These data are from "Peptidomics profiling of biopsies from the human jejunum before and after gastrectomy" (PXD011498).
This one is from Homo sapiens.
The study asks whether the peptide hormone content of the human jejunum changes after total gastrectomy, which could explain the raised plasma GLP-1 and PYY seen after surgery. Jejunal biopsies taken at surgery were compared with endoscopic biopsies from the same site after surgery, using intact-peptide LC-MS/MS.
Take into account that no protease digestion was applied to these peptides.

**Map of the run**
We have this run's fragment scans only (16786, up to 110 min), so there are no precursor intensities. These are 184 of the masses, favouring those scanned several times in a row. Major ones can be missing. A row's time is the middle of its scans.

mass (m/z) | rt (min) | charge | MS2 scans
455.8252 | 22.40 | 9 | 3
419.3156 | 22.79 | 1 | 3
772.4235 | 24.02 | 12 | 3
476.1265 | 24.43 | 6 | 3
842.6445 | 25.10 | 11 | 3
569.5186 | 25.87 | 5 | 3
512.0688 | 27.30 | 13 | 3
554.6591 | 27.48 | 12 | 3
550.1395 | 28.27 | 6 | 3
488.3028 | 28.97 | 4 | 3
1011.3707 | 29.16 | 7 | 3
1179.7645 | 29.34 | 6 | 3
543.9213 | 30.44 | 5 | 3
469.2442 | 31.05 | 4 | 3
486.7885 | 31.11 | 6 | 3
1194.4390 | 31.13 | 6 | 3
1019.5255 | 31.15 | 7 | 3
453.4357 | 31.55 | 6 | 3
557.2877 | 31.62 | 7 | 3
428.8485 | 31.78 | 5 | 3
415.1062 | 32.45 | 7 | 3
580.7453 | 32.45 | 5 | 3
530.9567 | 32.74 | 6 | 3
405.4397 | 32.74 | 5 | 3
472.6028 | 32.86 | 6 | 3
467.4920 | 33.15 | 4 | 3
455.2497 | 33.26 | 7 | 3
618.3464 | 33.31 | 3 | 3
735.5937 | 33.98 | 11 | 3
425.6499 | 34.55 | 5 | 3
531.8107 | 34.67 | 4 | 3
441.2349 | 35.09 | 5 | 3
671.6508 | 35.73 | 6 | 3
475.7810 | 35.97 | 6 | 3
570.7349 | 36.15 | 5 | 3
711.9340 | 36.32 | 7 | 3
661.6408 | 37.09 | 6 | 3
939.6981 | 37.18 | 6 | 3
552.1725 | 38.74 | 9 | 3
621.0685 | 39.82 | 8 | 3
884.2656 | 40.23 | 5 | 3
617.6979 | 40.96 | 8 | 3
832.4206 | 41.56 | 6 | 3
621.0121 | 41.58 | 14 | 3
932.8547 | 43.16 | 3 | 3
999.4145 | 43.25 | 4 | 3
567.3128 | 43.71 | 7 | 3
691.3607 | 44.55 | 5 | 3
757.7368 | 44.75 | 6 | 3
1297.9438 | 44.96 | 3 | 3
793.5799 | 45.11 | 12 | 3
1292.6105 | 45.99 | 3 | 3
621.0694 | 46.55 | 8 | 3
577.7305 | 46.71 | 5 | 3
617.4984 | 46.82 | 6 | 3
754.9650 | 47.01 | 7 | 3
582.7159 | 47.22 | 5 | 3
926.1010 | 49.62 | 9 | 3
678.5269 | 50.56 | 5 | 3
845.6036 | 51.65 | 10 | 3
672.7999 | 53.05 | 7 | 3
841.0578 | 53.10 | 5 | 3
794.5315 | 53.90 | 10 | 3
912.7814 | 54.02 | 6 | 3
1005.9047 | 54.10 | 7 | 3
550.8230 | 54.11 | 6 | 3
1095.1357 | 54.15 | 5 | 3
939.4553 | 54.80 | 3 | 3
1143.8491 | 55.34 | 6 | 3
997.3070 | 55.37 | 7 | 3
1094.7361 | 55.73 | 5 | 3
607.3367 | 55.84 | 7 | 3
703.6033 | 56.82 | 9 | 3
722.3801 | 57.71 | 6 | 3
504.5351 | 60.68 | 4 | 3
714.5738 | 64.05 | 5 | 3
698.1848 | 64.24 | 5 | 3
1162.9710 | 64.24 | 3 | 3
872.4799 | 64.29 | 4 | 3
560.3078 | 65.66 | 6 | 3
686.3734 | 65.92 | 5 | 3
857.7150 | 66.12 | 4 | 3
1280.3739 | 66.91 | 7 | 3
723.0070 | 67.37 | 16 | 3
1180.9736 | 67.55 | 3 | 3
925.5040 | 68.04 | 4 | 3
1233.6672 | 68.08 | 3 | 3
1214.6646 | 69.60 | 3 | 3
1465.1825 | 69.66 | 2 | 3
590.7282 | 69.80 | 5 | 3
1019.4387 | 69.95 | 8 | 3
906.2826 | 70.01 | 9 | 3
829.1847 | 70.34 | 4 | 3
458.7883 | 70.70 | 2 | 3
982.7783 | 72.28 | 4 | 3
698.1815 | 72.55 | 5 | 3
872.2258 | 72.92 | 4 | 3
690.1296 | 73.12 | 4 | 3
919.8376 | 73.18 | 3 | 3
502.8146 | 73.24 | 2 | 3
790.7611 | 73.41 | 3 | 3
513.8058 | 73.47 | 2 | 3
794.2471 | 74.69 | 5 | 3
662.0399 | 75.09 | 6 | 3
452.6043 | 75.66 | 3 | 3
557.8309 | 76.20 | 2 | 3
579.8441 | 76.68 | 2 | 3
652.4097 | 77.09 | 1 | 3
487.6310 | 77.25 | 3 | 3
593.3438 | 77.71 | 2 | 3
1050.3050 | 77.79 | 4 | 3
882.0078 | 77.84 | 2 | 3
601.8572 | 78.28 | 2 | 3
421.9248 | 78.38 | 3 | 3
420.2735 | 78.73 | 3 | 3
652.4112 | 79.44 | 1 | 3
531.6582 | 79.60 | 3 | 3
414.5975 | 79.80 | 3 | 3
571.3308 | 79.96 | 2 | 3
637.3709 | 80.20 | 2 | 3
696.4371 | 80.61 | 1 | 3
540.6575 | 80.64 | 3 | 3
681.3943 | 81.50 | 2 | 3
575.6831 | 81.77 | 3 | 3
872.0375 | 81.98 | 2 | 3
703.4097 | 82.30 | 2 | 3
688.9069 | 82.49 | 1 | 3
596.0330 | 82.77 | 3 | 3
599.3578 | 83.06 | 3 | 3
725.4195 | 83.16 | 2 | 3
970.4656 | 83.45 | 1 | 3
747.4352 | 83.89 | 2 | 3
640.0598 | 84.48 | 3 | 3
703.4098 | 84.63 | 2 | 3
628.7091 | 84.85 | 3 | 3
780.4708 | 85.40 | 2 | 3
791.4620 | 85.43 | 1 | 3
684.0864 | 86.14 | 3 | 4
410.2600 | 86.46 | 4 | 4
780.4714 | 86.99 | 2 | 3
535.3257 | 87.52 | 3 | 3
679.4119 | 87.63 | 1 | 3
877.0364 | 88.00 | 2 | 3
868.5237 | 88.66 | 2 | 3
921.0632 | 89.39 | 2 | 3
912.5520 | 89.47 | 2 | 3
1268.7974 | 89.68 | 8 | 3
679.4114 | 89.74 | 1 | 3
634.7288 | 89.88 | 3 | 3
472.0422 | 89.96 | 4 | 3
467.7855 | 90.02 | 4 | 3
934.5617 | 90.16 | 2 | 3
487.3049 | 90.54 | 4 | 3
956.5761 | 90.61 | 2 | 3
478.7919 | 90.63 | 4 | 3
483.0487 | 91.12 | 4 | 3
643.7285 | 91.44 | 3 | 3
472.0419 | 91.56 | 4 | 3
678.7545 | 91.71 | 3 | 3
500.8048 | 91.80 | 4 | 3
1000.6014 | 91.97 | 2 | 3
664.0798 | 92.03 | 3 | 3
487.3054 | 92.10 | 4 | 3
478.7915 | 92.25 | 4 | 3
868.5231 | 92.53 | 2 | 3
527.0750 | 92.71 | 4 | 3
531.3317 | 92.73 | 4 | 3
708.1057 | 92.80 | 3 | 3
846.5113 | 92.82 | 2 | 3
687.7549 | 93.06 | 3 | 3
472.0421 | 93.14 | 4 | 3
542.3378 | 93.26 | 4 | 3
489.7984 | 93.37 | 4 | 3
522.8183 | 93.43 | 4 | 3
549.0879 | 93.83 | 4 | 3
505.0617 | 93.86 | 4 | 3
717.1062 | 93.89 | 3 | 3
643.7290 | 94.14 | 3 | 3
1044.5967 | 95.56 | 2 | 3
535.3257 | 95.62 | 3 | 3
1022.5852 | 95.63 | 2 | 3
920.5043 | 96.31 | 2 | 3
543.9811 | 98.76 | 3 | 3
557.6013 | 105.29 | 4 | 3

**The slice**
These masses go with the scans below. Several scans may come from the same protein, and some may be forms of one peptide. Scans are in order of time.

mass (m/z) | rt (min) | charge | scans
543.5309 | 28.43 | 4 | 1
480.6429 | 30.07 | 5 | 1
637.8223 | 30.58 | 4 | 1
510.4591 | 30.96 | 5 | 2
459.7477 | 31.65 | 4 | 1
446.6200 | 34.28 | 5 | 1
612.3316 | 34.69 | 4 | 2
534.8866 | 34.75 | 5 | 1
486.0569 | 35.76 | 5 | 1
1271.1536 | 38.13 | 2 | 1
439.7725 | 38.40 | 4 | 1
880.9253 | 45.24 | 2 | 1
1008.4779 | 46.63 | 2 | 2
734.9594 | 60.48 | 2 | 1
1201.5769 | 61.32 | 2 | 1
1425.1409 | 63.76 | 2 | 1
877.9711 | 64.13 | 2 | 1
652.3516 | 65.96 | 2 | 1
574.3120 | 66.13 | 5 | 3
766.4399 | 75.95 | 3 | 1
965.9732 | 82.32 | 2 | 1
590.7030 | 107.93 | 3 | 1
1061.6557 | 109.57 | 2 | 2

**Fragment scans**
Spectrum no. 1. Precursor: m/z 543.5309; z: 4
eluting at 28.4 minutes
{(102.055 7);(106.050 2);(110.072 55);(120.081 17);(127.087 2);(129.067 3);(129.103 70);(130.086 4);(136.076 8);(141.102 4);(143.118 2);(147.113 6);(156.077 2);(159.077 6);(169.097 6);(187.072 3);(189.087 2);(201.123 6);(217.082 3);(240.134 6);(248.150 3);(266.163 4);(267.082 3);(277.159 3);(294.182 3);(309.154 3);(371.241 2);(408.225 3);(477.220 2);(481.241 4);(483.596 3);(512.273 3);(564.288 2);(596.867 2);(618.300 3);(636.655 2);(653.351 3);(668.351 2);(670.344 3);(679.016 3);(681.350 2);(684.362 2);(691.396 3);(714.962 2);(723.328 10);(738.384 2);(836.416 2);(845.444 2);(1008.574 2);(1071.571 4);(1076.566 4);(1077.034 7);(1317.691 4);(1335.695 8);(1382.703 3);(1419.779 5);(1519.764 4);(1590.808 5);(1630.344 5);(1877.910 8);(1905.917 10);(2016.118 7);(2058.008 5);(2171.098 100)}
Identified fragments:
147.113  y1
294.182  y2
408.225  y3
723.328  y6
836.416  y7
1382.703  y11
1519.764  y12
1590.808  y13
845.444  y14^2
266.163  b2
1335.695  b11
668.351  b11^2
483.596  b12^3
1877.910  b16
129.103  y1-18
130.086  y1-17
277.159  y2-17
248.150  b2-18
1317.691  b11-18
2171.098  parent
512.273  int AHRF
102.055  Imm-E
110.072  Imm-H
120.081  Imm-F
Sequences that fit: {"HKSEVAHRFKDLGEENFK": "99%"}
Source protein: Albumin (ALB, P02768)

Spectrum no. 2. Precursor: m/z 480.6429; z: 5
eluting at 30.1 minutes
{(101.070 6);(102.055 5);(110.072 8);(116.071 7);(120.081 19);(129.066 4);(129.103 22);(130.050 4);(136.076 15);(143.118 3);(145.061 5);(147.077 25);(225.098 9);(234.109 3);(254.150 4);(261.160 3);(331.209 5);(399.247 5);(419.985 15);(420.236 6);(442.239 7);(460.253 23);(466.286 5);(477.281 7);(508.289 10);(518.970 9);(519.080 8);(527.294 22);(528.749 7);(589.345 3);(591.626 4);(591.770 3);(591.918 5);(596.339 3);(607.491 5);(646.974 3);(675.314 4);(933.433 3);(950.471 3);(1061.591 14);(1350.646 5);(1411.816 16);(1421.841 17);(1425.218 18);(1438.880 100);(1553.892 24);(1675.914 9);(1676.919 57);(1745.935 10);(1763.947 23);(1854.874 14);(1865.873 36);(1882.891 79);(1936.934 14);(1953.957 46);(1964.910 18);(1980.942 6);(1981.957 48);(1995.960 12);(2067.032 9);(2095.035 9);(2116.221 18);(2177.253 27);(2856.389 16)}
Identified fragments:
147.077  y2
234.109  y3
225.098  b2
950.471  b8
675.314  b11^2
1882.891  b16
1981.957  b17
2095.035  b18
129.066  y2-18
1865.873  b16-17
933.433  b16-17^2
1964.910  b17-17
1953.957  a17
101.070  Imm-Q
110.072  Imm-H
120.081  Imm-F
136.076  Imm-Y
Sequences that fit: {"SHQKRTPDFHDKYGNAVLASGA": "90%"}
Source protein: Cytochrome c oxidase subunit 7B, mitochondrial (COX7B, P24311)

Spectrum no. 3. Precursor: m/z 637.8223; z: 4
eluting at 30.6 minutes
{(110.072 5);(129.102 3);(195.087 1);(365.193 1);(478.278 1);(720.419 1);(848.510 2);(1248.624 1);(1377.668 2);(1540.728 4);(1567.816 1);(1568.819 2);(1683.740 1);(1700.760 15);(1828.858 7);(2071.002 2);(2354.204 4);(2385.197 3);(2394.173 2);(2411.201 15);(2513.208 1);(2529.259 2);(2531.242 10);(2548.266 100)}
Identified fragments:
1248.624  y10
1377.668  y11
1540.728  y12
1700.760  y13
1828.858  y14
2071.002  y16
2354.204  y19
2411.201  y20
195.087  b2
365.193  b4
478.278  b5
720.419  b7
848.510  b8
1683.740  y13-17
2394.173  y20-17
2548.266  parent
110.072  Imm-H
Sequences that fit: {"HGGLINKKC(+57.02)YEMASHLRRSQY": "90%"}
Source protein: Profilin-1 (PFN1, P07737)

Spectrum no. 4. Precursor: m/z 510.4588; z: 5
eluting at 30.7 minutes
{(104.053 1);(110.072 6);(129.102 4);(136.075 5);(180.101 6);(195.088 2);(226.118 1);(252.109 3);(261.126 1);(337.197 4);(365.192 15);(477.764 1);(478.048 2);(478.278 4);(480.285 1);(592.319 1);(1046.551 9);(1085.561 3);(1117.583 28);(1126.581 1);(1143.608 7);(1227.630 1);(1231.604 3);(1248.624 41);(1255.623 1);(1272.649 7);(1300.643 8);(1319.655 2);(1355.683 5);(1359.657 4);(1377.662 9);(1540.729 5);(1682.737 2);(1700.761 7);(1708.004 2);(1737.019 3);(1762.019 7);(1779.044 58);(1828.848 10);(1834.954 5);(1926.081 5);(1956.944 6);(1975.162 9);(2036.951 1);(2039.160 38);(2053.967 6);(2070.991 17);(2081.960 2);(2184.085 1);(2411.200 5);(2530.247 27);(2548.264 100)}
The same neutral mass as scan 3, at another charge and at about the same time. Recurring here: that scan's b5, y10, y11, y12, y13, y14, y16 and y20.
Identified fragments:
1046.551  y8
1117.583  y9
1248.624  y10
1377.662  y11
1540.729  y12
1700.761  y13
1828.848  y14
1956.944  y15
2070.991  y16
2184.085  y17
2411.200  y20
195.088  b2
252.109  b3
365.192  b4
478.278  b5
592.319  b6
1300.643  b11
1231.604  y10-17
1359.657  y11-18
1682.737  y13-18
2053.967  y16-17
337.197  a4
1272.649  a11
2548.264  parent
104.053  Imm-M
110.072  Imm-H
136.075  Imm-Y
Sequences that fit: {"HGGLINKKC(+57.02)YEMASHLRRSQY": "99%"}
Source protein: Profilin-1 (PFN1, P07737)

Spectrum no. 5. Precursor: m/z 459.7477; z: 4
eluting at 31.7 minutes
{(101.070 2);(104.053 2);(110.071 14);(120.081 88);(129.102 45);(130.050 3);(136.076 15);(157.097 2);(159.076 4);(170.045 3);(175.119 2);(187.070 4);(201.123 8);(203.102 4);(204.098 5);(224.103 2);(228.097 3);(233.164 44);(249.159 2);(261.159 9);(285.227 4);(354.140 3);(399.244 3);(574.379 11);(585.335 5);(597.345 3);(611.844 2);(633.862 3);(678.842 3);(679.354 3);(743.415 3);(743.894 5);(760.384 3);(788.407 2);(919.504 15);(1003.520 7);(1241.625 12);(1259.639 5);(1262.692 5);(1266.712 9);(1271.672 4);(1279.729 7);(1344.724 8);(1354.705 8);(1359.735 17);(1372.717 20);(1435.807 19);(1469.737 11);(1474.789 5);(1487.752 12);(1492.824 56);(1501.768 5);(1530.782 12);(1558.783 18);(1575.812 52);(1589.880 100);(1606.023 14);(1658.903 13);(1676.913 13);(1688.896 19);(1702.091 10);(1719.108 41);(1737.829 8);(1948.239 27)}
Identified fragments:
204.098  y2
611.844  y10^2
1359.735  y11
1575.812  y13
788.407  y13^2
1688.896  y14
261.159  b2
187.070  y2-17
1558.783  y13-17
1003.520  b8-17
1501.768  b12-18
233.164  a2
354.140  int TDH
110.071  Imm-H
120.081  Imm-F
136.076  Imm-Y
Sequences that fit: {"FITDHIRHHAKYLNA": "99%"}
Source protein: S-formylglutathione hydrolase (ESD, P10768)

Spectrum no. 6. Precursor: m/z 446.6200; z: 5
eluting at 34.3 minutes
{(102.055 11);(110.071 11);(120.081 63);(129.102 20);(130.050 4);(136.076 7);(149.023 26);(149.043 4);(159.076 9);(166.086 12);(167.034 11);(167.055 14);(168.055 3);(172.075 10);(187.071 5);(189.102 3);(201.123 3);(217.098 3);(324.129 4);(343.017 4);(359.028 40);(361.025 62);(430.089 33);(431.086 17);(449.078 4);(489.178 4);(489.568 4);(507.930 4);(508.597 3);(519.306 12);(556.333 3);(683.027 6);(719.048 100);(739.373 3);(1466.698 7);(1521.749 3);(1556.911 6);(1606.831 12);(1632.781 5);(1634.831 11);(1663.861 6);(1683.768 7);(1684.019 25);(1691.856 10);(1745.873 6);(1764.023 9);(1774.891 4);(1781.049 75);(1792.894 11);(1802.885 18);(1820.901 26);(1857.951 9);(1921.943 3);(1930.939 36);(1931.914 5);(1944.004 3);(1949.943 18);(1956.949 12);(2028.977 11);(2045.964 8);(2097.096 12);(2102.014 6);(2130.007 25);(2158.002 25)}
Identified fragments:
166.086  y1
187.071  b2
324.129  b3
1521.749  b13
1634.831  b14
1691.856  b15
1820.901  b16
1949.943  b17
1802.885  b16-18
2045.964  b18-18
159.076  a2
1663.861  a15
1921.943  a17
102.055  Imm-E
110.071  Imm-H
120.081  Imm-F
Sequences that fit: {"DAHKSEVAHRFKDLGEENF": "90%"}
Source protein: Albumin (ALB, P02768)

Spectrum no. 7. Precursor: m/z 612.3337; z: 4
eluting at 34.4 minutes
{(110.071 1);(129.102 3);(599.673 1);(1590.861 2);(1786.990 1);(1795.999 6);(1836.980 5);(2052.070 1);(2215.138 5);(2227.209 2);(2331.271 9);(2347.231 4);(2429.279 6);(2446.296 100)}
Identified fragments:
2331.271  y20
2227.209  y19-17
2052.070  b18-17
2215.138  b19-17
2446.296  parent
110.071  Imm-H
Sequences that fit: {"DSSRASLTRVHRQAYARLYPV": "60%", "something unlisted": "40%"}
Source protein: Large ribosomal subunit protein mL55 (MRPL55, Q7Z7F7), if the peptide is right

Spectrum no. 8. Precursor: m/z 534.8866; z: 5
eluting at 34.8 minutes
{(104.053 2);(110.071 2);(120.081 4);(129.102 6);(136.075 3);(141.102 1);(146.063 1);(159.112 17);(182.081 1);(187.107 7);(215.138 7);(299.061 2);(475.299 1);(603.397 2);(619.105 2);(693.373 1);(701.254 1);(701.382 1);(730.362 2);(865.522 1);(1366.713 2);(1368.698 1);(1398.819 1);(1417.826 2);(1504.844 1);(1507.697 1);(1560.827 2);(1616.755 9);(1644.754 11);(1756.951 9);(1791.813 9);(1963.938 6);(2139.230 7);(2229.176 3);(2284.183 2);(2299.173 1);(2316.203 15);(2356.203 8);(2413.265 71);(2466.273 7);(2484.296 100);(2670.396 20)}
Identified fragments:
475.299  y4
603.397  y5
865.522  y7
1366.713  y11
2229.176  y18
2316.203  y19
2413.265  y20
2484.296  y21
187.107  b2
129.102  y1-18
2299.173  y19-17
2466.273  y21-18
159.112  a2
2670.396  parent
136.075  Imm-Y
Sequences that fit: {"SVAPSKAREYSKEGWEYVKARTK": "90%"}
Source protein: MICOS complex subunit MIC13 (MICOS13, Q5XKP0)

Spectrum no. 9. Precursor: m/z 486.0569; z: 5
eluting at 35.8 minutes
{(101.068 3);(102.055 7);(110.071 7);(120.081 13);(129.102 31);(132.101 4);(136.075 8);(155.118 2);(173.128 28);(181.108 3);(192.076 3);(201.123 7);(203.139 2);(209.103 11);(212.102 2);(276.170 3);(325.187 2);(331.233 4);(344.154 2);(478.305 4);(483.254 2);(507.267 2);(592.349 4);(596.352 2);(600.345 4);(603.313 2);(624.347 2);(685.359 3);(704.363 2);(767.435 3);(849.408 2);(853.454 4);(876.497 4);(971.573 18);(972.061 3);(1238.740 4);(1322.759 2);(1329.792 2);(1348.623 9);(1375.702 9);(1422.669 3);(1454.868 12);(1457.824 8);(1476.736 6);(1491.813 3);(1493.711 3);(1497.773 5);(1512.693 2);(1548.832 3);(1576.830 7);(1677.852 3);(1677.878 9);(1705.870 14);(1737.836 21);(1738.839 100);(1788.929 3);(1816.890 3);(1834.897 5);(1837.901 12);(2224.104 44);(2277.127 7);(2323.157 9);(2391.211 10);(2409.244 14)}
Identified fragments:
132.101  y1
203.139  y2
331.233  y3
478.305  y4
592.349  y5
209.103  b2
507.267  b13^3
1576.830  b14
1705.870  b15
853.454  b15^2
1834.897  b16
2224.104  b19
704.363  y6-17
1548.832  y13-18
1816.890  b16-18
2277.127  b20-18
181.108  a2
1677.878  a15
102.055  Imm-E
110.071  Imm-H
120.081  Imm-F
Sequences that fit: {"AHKSEVAHRFKDLGEENFKAL": "90%"}
Source protein: Albumin (ALB, P02768)

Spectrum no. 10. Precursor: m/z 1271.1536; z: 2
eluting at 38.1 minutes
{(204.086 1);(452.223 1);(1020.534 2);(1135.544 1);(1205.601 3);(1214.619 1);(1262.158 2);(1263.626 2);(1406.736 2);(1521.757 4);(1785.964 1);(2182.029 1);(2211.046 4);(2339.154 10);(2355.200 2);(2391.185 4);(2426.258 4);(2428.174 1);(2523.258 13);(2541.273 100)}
Identified fragments:
1020.534  y9
1135.544  y10
2355.200  y20
2426.258  y21
452.223  b4
1406.736  b12
1521.757  b13
2211.046  b19
2339.154  b20
1205.601  b21^2
1262.158  parent-18^2
2541.273  parent
Sequences that fit: {"DAHKSEVAHRFKDLGEENFKAL": "90%"}
Source protein: Albumin (ALB, P02768)

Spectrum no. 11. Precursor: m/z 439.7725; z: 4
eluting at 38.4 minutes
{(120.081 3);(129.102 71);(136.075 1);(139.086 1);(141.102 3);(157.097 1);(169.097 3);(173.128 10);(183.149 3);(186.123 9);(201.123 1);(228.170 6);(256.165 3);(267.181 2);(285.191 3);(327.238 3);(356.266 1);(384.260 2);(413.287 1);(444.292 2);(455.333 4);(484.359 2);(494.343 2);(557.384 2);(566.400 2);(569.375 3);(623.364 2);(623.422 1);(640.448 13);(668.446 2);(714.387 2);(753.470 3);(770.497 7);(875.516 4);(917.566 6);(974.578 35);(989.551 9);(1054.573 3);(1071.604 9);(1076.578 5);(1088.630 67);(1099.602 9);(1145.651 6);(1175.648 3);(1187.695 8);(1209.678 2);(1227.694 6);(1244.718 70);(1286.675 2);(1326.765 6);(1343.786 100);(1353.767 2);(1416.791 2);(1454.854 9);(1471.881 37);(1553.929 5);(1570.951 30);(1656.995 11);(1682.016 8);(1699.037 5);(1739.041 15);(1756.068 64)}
Identified fragments:
444.292  y4
770.497  y7
917.566  y8
974.578  y9
1088.630  y10
1187.695  y11
1244.718  y12
1343.786  y13
1471.881  y14
1570.951  y15
1699.037  y16
186.123  b2
285.191  b3
413.287  b4
569.375  b6
668.446  b7
753.470  y7-17
1071.604  y10-17
1227.694  y12-17
1326.765  y13-17
1454.854  y14-17
1553.929  y15-17
1682.016  y16-17
169.097  b2-17
267.181  b3-18
494.343  b5-18
640.448  a7
1756.068  parent
129.102  int VG-28
157.097  int VG
228.170  int KV
256.165  int VGV
327.238  int VKV
356.266  int KVK
384.260  int VKVG
455.333  int KVKV
120.081  Imm-F
Sequences that fit: {"GKVKVGVNGFGRIGRLV": "99%"}
Source protein: Glyceraldehyde-3-phosphate dehydrogenase (GAPDH, P04406)

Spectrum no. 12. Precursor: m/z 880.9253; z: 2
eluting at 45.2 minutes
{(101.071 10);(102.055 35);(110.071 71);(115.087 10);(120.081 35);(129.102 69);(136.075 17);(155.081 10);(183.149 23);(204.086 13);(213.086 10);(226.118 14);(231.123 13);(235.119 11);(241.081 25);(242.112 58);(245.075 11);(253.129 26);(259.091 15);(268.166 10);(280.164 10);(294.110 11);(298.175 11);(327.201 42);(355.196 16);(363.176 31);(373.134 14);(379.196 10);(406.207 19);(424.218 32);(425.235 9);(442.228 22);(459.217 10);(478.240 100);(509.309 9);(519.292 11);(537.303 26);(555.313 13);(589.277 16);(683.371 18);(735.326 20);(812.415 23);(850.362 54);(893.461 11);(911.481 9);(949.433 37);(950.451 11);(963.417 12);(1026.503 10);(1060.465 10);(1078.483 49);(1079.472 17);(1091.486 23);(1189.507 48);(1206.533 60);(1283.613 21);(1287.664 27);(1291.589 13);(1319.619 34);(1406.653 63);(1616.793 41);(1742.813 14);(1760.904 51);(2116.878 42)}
Identified fragments:
253.129  y2
478.240  y4
850.362  y7
949.433  y8
1078.483  y9
1206.533  y10
1319.619  y11
1406.653  y12
1616.793  y14
242.112  b3
355.196  b4
442.228  b5
555.313  b6
683.371  b7
812.415  b8
911.481  b9
1026.503  b10
1283.613  b12
235.119  y2-18
363.176  y3-18
589.277  y5-17
1060.465  y9-18
1189.507  y10-17
424.218  b5-18
537.303  b6-18
893.461  b9-18
327.201  a4
155.081  int GP
226.118  int QP
245.075  int DE
268.166  int GPL
280.164  int PLS-18
298.175  int PLS
373.134  int DEQ
101.071  Imm-Q
102.055  Imm-E
110.071  Imm-H
Sequences that fit: {"SGPLSLQEVDEQPQHP": "99%"}
Source protein: Phosphatidylethanolamine-binding protein 1 (PEBP1, P30086)

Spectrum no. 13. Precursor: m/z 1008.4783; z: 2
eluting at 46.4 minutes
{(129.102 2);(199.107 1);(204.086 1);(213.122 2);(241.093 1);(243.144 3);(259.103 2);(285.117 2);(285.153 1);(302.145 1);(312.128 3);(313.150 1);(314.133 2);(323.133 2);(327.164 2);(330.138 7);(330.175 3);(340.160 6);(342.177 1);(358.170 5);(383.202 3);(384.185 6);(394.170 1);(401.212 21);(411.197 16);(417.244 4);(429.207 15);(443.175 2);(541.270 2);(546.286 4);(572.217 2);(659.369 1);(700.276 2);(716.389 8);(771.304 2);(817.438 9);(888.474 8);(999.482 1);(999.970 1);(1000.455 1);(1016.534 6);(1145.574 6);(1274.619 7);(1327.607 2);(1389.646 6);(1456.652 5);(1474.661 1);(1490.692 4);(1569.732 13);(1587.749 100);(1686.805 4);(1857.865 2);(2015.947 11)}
Identified fragments:
417.244  y3
546.286  y4
659.369  y5
716.389  y6
817.438  y7
888.474  y8
1016.534  y9
1145.574  y10
1274.619  y11
1389.646  y12
1490.692  y13
1587.749  y14
1686.805  y15
1857.865  y18
330.138  b5
429.207  b6
1569.732  y14-18
312.128  b5-18
411.197  b6-18
302.145  a5
401.212  a6
999.970  parent-17^2
2015.947  parent
199.107  int PT
259.103  int SGGG
314.133  int PTD
358.170  int QATG
443.175  int PTDE
572.217  int PTDEE
700.276  int PTDEEQ
Sequences that fit: {"ASGGGVPTDEEQATGLEREI": "99%"}
Source protein: Cytochrome c oxidase subunit 5B, mitochondrial (COX5B, P10606)

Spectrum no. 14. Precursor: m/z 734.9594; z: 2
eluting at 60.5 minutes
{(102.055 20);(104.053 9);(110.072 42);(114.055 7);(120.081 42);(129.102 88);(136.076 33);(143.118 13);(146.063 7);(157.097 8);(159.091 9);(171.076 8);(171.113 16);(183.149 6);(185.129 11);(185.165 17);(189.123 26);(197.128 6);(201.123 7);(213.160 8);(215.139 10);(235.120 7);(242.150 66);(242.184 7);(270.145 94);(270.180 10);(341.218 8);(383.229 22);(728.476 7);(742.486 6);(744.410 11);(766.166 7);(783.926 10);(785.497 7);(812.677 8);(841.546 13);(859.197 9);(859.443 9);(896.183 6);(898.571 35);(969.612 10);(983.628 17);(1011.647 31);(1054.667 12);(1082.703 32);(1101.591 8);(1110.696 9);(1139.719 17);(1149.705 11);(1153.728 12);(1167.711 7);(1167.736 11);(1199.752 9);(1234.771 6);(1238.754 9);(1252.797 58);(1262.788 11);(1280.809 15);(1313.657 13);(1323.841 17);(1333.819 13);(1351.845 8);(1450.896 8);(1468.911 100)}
Identified fragments:
189.123  y2
114.055  b1
171.076  b2
270.145  b3
383.229  b4
1110.696  b11
1167.711  b12
1351.845  b14
171.113  y2-18
341.218  y4-18
1149.705  b12-18
1262.788  b13-18
1333.819  b14-18
242.150  a3
1139.719  a12
1323.841  a14
1468.911  parent
270.180  int GVL
Sequences that fit: {"(+42.01)-AGVLKKTTGLVGLAV": "99%"}
Source protein: NADH dehydrogenase [ubiquinone] 1 alpha subcomplex subunit 5 (NDUFA5, Q16718)

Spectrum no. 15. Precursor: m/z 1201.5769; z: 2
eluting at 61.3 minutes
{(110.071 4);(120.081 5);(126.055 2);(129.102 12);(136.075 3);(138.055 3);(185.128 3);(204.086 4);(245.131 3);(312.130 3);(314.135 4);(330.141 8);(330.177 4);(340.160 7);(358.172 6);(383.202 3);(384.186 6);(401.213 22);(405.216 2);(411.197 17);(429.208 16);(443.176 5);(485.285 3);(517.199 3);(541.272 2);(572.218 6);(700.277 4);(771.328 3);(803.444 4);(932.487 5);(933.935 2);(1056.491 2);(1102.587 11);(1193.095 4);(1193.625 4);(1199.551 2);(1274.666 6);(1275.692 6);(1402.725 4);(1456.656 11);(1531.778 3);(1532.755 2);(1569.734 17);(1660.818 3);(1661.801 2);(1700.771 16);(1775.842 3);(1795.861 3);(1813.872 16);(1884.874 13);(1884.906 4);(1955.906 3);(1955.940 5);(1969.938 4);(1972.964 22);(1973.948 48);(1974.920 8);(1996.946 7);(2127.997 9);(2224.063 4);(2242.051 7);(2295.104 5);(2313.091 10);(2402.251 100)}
Compared with scan 13, this peptide measures about 386.20 Da heavier. The peaks in common include that scan's b5 and b6. Moved by the same mass: that scan's y3 to 803.444 (y7 here), y4 to 932.487 (y8 here), y6 to 1102.587 (y10 here), y8 to 1274.666 (y12 here), y9 to 1402.725 (y13 here).
Identified fragments:
405.216  y4
803.444  y7
932.487  y8
1102.587  y10
1274.666  y12
1402.725  y13
1531.778  y14
1660.818  y15
1775.842  y16
1973.948  y18
330.141  b5
429.208  b6
1884.874  b19
2242.051  b22
2313.091  b23
1955.940  y18-18
312.130  b5-18
411.197  b6-18
933.935  b19-18^2
1056.491  b21-17^2
2224.063  b22-18
2295.104  b23-18
401.213  a6
314.135  int PTD
358.172  int QATG
443.176  int PTDE
572.218  int PTDEE
700.277  int PTDEEQ
Sequences that fit: {"ASGGGVPTDEEQATGLEREIMLAA": "99%"}
Source protein: Cytochrome c oxidase subunit 5B, mitochondrial (COX5B, P10606)

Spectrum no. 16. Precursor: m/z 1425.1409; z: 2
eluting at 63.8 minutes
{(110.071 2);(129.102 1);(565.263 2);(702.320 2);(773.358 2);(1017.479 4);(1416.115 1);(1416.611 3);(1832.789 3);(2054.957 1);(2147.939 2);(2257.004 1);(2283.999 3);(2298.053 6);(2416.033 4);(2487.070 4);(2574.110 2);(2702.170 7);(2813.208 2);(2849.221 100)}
Identified fragments:
565.263  y5
702.320  y6
773.358  y7
1017.479  y9
2054.957  y18
2298.053  y20
1832.789  b15
2147.939  b18
2416.033  b20
2487.070  b21
2574.110  b22
1416.115  parent-18^2
1416.611  parent-17^2
110.071  Imm-H
Sequences that fit: {"SWYDNEFGYSNRVVDLMAHMASKE": "90%"}
Source protein: Glyceraldehyde-3-phosphate dehydrogenase (GAPDH, P04406)

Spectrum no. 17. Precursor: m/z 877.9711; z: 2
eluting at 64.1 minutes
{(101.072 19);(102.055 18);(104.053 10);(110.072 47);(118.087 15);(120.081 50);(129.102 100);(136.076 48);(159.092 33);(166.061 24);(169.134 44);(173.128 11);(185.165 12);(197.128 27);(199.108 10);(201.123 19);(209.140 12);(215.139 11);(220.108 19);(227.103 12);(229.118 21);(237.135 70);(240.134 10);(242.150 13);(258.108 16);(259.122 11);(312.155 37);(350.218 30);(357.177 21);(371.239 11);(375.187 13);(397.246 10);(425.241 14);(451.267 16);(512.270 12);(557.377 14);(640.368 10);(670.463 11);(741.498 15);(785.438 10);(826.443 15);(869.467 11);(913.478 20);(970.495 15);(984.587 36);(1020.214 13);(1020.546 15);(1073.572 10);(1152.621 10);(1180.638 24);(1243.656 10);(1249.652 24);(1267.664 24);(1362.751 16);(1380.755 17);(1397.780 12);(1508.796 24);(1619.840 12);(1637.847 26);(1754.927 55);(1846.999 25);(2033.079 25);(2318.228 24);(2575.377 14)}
Identified fragments:
118.087  y1
375.187  y3
785.438  y7
1243.656  y11
197.128  b2
312.155  b3
425.241  b4
512.270  b5
640.368  b6
826.443  b7
913.478  b8
970.495  b9
1180.638  b11
1267.664  b12
1380.755  b13
1508.796  b14
1637.847  b15
229.118  y2-18
357.177  y3-18
1249.652  b12-18
1362.751  b13-18
1619.840  b15-18
169.134  a2
397.246  a4
869.467  parent-17^2
1754.927  parent
101.072  Imm-Q
102.055  Imm-E
159.092  Imm-W
Sequences that fit: {"PVDLSKWSGPLSLQEV": "99%"}
Source protein: Phosphatidylethanolamine-binding protein 1 (PEBP1, P30086)

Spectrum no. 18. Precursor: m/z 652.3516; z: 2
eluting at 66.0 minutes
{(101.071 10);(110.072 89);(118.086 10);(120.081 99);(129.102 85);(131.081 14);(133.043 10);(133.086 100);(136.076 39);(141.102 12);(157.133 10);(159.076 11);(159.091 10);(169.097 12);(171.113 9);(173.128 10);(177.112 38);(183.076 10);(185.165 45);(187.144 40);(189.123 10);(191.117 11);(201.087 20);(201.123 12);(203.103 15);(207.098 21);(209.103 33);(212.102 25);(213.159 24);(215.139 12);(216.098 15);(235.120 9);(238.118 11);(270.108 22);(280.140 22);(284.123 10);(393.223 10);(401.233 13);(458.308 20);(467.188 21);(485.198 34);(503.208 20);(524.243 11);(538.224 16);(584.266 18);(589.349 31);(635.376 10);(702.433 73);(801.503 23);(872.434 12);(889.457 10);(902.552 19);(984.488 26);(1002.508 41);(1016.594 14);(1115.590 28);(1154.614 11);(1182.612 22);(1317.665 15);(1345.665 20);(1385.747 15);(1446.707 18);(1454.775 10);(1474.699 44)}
Identified fragments:
189.123  y2
458.308  y4
589.349  y5
702.433  y6
801.503  y7
902.552  y8
1016.594  y9
201.087  b2
503.208  b5
1002.508  b9
1115.590  b10
171.113  y2-18
183.076  b2-18
270.108  b3-18
485.198  b5-18
584.266  b6-18
984.488  b9-18
401.233  int LMR
Sequences that fit: {"(+42.01)-ASSNTVLMRLVA": "90%"}
Source protein: 3'(2'),5'-bisphosphate nucleotidase 1 (BPNT1, O95861)

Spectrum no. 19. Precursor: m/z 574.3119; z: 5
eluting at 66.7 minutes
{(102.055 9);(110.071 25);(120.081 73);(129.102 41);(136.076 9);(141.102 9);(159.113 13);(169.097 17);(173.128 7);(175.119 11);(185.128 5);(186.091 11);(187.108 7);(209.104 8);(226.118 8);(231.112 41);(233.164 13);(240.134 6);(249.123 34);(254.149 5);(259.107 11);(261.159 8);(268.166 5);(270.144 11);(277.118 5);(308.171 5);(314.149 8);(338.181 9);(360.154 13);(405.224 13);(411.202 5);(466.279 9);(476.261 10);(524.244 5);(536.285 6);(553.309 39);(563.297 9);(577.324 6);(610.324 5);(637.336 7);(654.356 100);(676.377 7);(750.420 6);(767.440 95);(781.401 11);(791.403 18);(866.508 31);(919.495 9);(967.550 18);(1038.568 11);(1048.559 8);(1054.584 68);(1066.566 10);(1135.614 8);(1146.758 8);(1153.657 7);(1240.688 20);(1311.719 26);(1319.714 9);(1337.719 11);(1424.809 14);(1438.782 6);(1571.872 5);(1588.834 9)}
Identified fragments:
919.495  b8
1066.566  b9
654.356  b11^2
767.440  b13^2
1038.568  b17^2
102.055  y1-18
1048.559  b9-18
1337.719  b22-17^2
120.081  Imm-F
Sequences that fit: {"TSALRSM(+15.99)RFLQILRMVRMDRRGGT": "60%", "something unlisted": "40%"}
Source protein: Potassium voltage-gated channel subfamily KQT member 4 (KCNQ4, P56696), if the peptide is right

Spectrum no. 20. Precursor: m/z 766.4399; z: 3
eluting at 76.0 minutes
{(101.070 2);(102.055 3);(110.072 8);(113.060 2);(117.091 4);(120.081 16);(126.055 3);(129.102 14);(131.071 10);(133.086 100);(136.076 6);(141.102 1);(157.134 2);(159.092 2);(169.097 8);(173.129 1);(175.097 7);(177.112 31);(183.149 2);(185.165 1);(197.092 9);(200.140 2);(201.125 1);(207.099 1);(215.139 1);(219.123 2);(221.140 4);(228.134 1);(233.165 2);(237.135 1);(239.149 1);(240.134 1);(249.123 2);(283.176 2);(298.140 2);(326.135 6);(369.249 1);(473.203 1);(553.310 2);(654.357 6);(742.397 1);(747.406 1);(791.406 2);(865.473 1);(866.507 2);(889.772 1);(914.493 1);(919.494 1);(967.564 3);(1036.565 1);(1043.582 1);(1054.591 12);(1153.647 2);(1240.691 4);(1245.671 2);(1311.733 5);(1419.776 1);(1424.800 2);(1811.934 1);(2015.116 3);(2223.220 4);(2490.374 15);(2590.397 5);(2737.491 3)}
Identified fragments: nothing assigned
Sequences that fit: none found

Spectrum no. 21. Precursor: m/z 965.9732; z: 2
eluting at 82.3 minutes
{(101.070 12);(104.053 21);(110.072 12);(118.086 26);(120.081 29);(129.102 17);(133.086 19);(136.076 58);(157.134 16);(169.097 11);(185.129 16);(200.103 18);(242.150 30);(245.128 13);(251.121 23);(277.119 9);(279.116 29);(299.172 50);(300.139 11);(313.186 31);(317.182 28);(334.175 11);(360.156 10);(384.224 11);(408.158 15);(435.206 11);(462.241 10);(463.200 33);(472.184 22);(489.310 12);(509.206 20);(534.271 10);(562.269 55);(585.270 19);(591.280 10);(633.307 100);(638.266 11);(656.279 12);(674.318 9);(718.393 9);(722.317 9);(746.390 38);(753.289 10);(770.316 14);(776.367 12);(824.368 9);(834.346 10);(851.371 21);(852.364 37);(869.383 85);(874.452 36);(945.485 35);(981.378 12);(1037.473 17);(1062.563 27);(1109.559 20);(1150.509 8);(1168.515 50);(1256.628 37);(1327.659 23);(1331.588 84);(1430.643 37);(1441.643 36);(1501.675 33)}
Identified fragments:
118.086  y1
317.182  y3
1062.563  y10
279.116  b2
408.158  b3
509.206  b4
656.279  b5
770.316  b6
869.383  b7
1037.473  b9
1168.515  b10
1331.588  b11
1430.643  b12
1501.675  b13
299.172  y3-18
638.266  b5-18
753.289  b6-17
851.371  b7-18
852.364  b7-17
1150.509  b10-18
251.121  a2
157.134  int AI-28
169.097  int PA
185.129  int AI
200.103  int QA
242.150  int IQ
277.119  int FE
300.139  int PAM
313.186  int AIQ
334.175  int YVA
384.224  int AIQA
463.200  int PAMY
562.269  int PAMYV
633.307  int PAMYVA
101.070  Imm-Q
104.053  Imm-M
120.081  Imm-F
136.076  Imm-Y
Sequences that fit: {"MFETFNVPAMYVAIQAV": "99%"}
Source protein: Actin, alpha skeletal muscle (ACTA1, P68133) (or a close relative)

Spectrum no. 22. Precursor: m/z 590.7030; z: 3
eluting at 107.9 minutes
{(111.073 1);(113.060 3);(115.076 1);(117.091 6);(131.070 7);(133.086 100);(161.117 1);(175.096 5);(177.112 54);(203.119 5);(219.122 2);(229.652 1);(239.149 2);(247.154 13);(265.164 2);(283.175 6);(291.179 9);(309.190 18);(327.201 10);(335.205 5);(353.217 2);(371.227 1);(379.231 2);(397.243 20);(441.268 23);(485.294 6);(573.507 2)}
Identified fragments: nothing assigned
Sequences that fit: no reliable match

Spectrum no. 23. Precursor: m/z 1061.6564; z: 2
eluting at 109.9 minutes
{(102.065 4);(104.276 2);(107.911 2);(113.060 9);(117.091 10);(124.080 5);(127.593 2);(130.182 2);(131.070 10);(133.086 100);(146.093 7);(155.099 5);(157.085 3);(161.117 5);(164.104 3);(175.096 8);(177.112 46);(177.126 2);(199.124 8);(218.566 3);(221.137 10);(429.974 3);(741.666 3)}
Identified fragments: nothing assigned
Sequences that fit: no confident match

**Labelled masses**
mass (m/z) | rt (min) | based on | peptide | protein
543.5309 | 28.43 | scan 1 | HKSEVAHRFKDLGEENFK | ALB
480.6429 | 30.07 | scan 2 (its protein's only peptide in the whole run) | SHQKRTPDFHDKYGNAVLASGA | COX7B (rests on one peptide)
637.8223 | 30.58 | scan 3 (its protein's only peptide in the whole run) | HGGLINKKC(+57.02)YEMASHLRRSQY | PFN1 (rests on one peptide)
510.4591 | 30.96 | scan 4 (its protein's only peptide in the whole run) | HGGLINKKC(+57.02)YEMASHLRRSQY | PFN1 (rests on one peptide)
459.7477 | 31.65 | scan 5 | FITDHIRHHAKYLNA | ESD
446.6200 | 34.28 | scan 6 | DAHKSEVAHRFKDLGEENF | ALB
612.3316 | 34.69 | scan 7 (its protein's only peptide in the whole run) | DSSRASLTRVHRQAYARLYPV (uncertain) | MRPL55, if the peptide is right (rests on one peptide)
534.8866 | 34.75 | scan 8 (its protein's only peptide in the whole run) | SVAPSKAREYSKEGWEYVKARTK | MICOS13 (rests on one peptide)
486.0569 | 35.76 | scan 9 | AHKSEVAHRFKDLGEENFKAL | ALB
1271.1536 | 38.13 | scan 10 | DAHKSEVAHRFKDLGEENFKAL | ALB
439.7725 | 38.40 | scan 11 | GKVKVGVNGFGRIGRLV | GAPDH
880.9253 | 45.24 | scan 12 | SGPLSLQEVDEQPQHP | PEBP1
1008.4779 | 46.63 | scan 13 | ASGGGVPTDEEQATGLEREI | COX5B
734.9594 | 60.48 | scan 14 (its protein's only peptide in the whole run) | (+42.01)-AGVLKKTTGLVGLAV | NDUFA5 (rests on one peptide)
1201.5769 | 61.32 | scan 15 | ASGGGVPTDEEQATGLEREIMLAA | COX5B
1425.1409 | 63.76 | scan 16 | SWYDNEFGYSNRVVDLMAHMASKE | GAPDH
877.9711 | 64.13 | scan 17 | PVDLSKWSGPLSLQEV | PEBP1
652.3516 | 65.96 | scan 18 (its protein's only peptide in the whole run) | (+42.01)-ASSNTVLMRLVA | BPNT1 (rests on one peptide)
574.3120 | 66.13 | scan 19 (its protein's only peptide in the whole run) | TSALRSM(+15.99)RFLQILRMVRMDRRGGT (uncertain) | KCNQ4, if the peptide is right (rests on one peptide)
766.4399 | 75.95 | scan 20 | not assigned | -
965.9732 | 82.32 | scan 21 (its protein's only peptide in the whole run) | MFETFNVPAMYVAIQAV | ACTA1 (or a close relative) (rests on one peptide)
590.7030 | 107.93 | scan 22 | not assigned | -
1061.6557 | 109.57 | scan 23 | not assigned | -

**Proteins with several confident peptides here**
- Scans 1, 6, 9 and 10: 4 peptides of Albumin (ALB, P02768). These scans cover residues 25-46 of its 609 residues.
- Scans 11 and 16: 2 peptides of Glyceraldehyde-3-phosphate dehydrogenase (GAPDH, P04406). These scans cover residues 2-18 and 312-335 of its 335 residues.
- Scans 12 and 17: 2 peptides of Phosphatidylethanolamine-binding protein 1 (PEBP1, P30086). These scans cover residues 2-24 of its 187 residues.
- Scans 13 and 15: 2 peptides of Cytochrome c oxidase subunit 5B, mitochondrial (COX5B, P10606). These scans cover residues 32-55 of its 129 residues.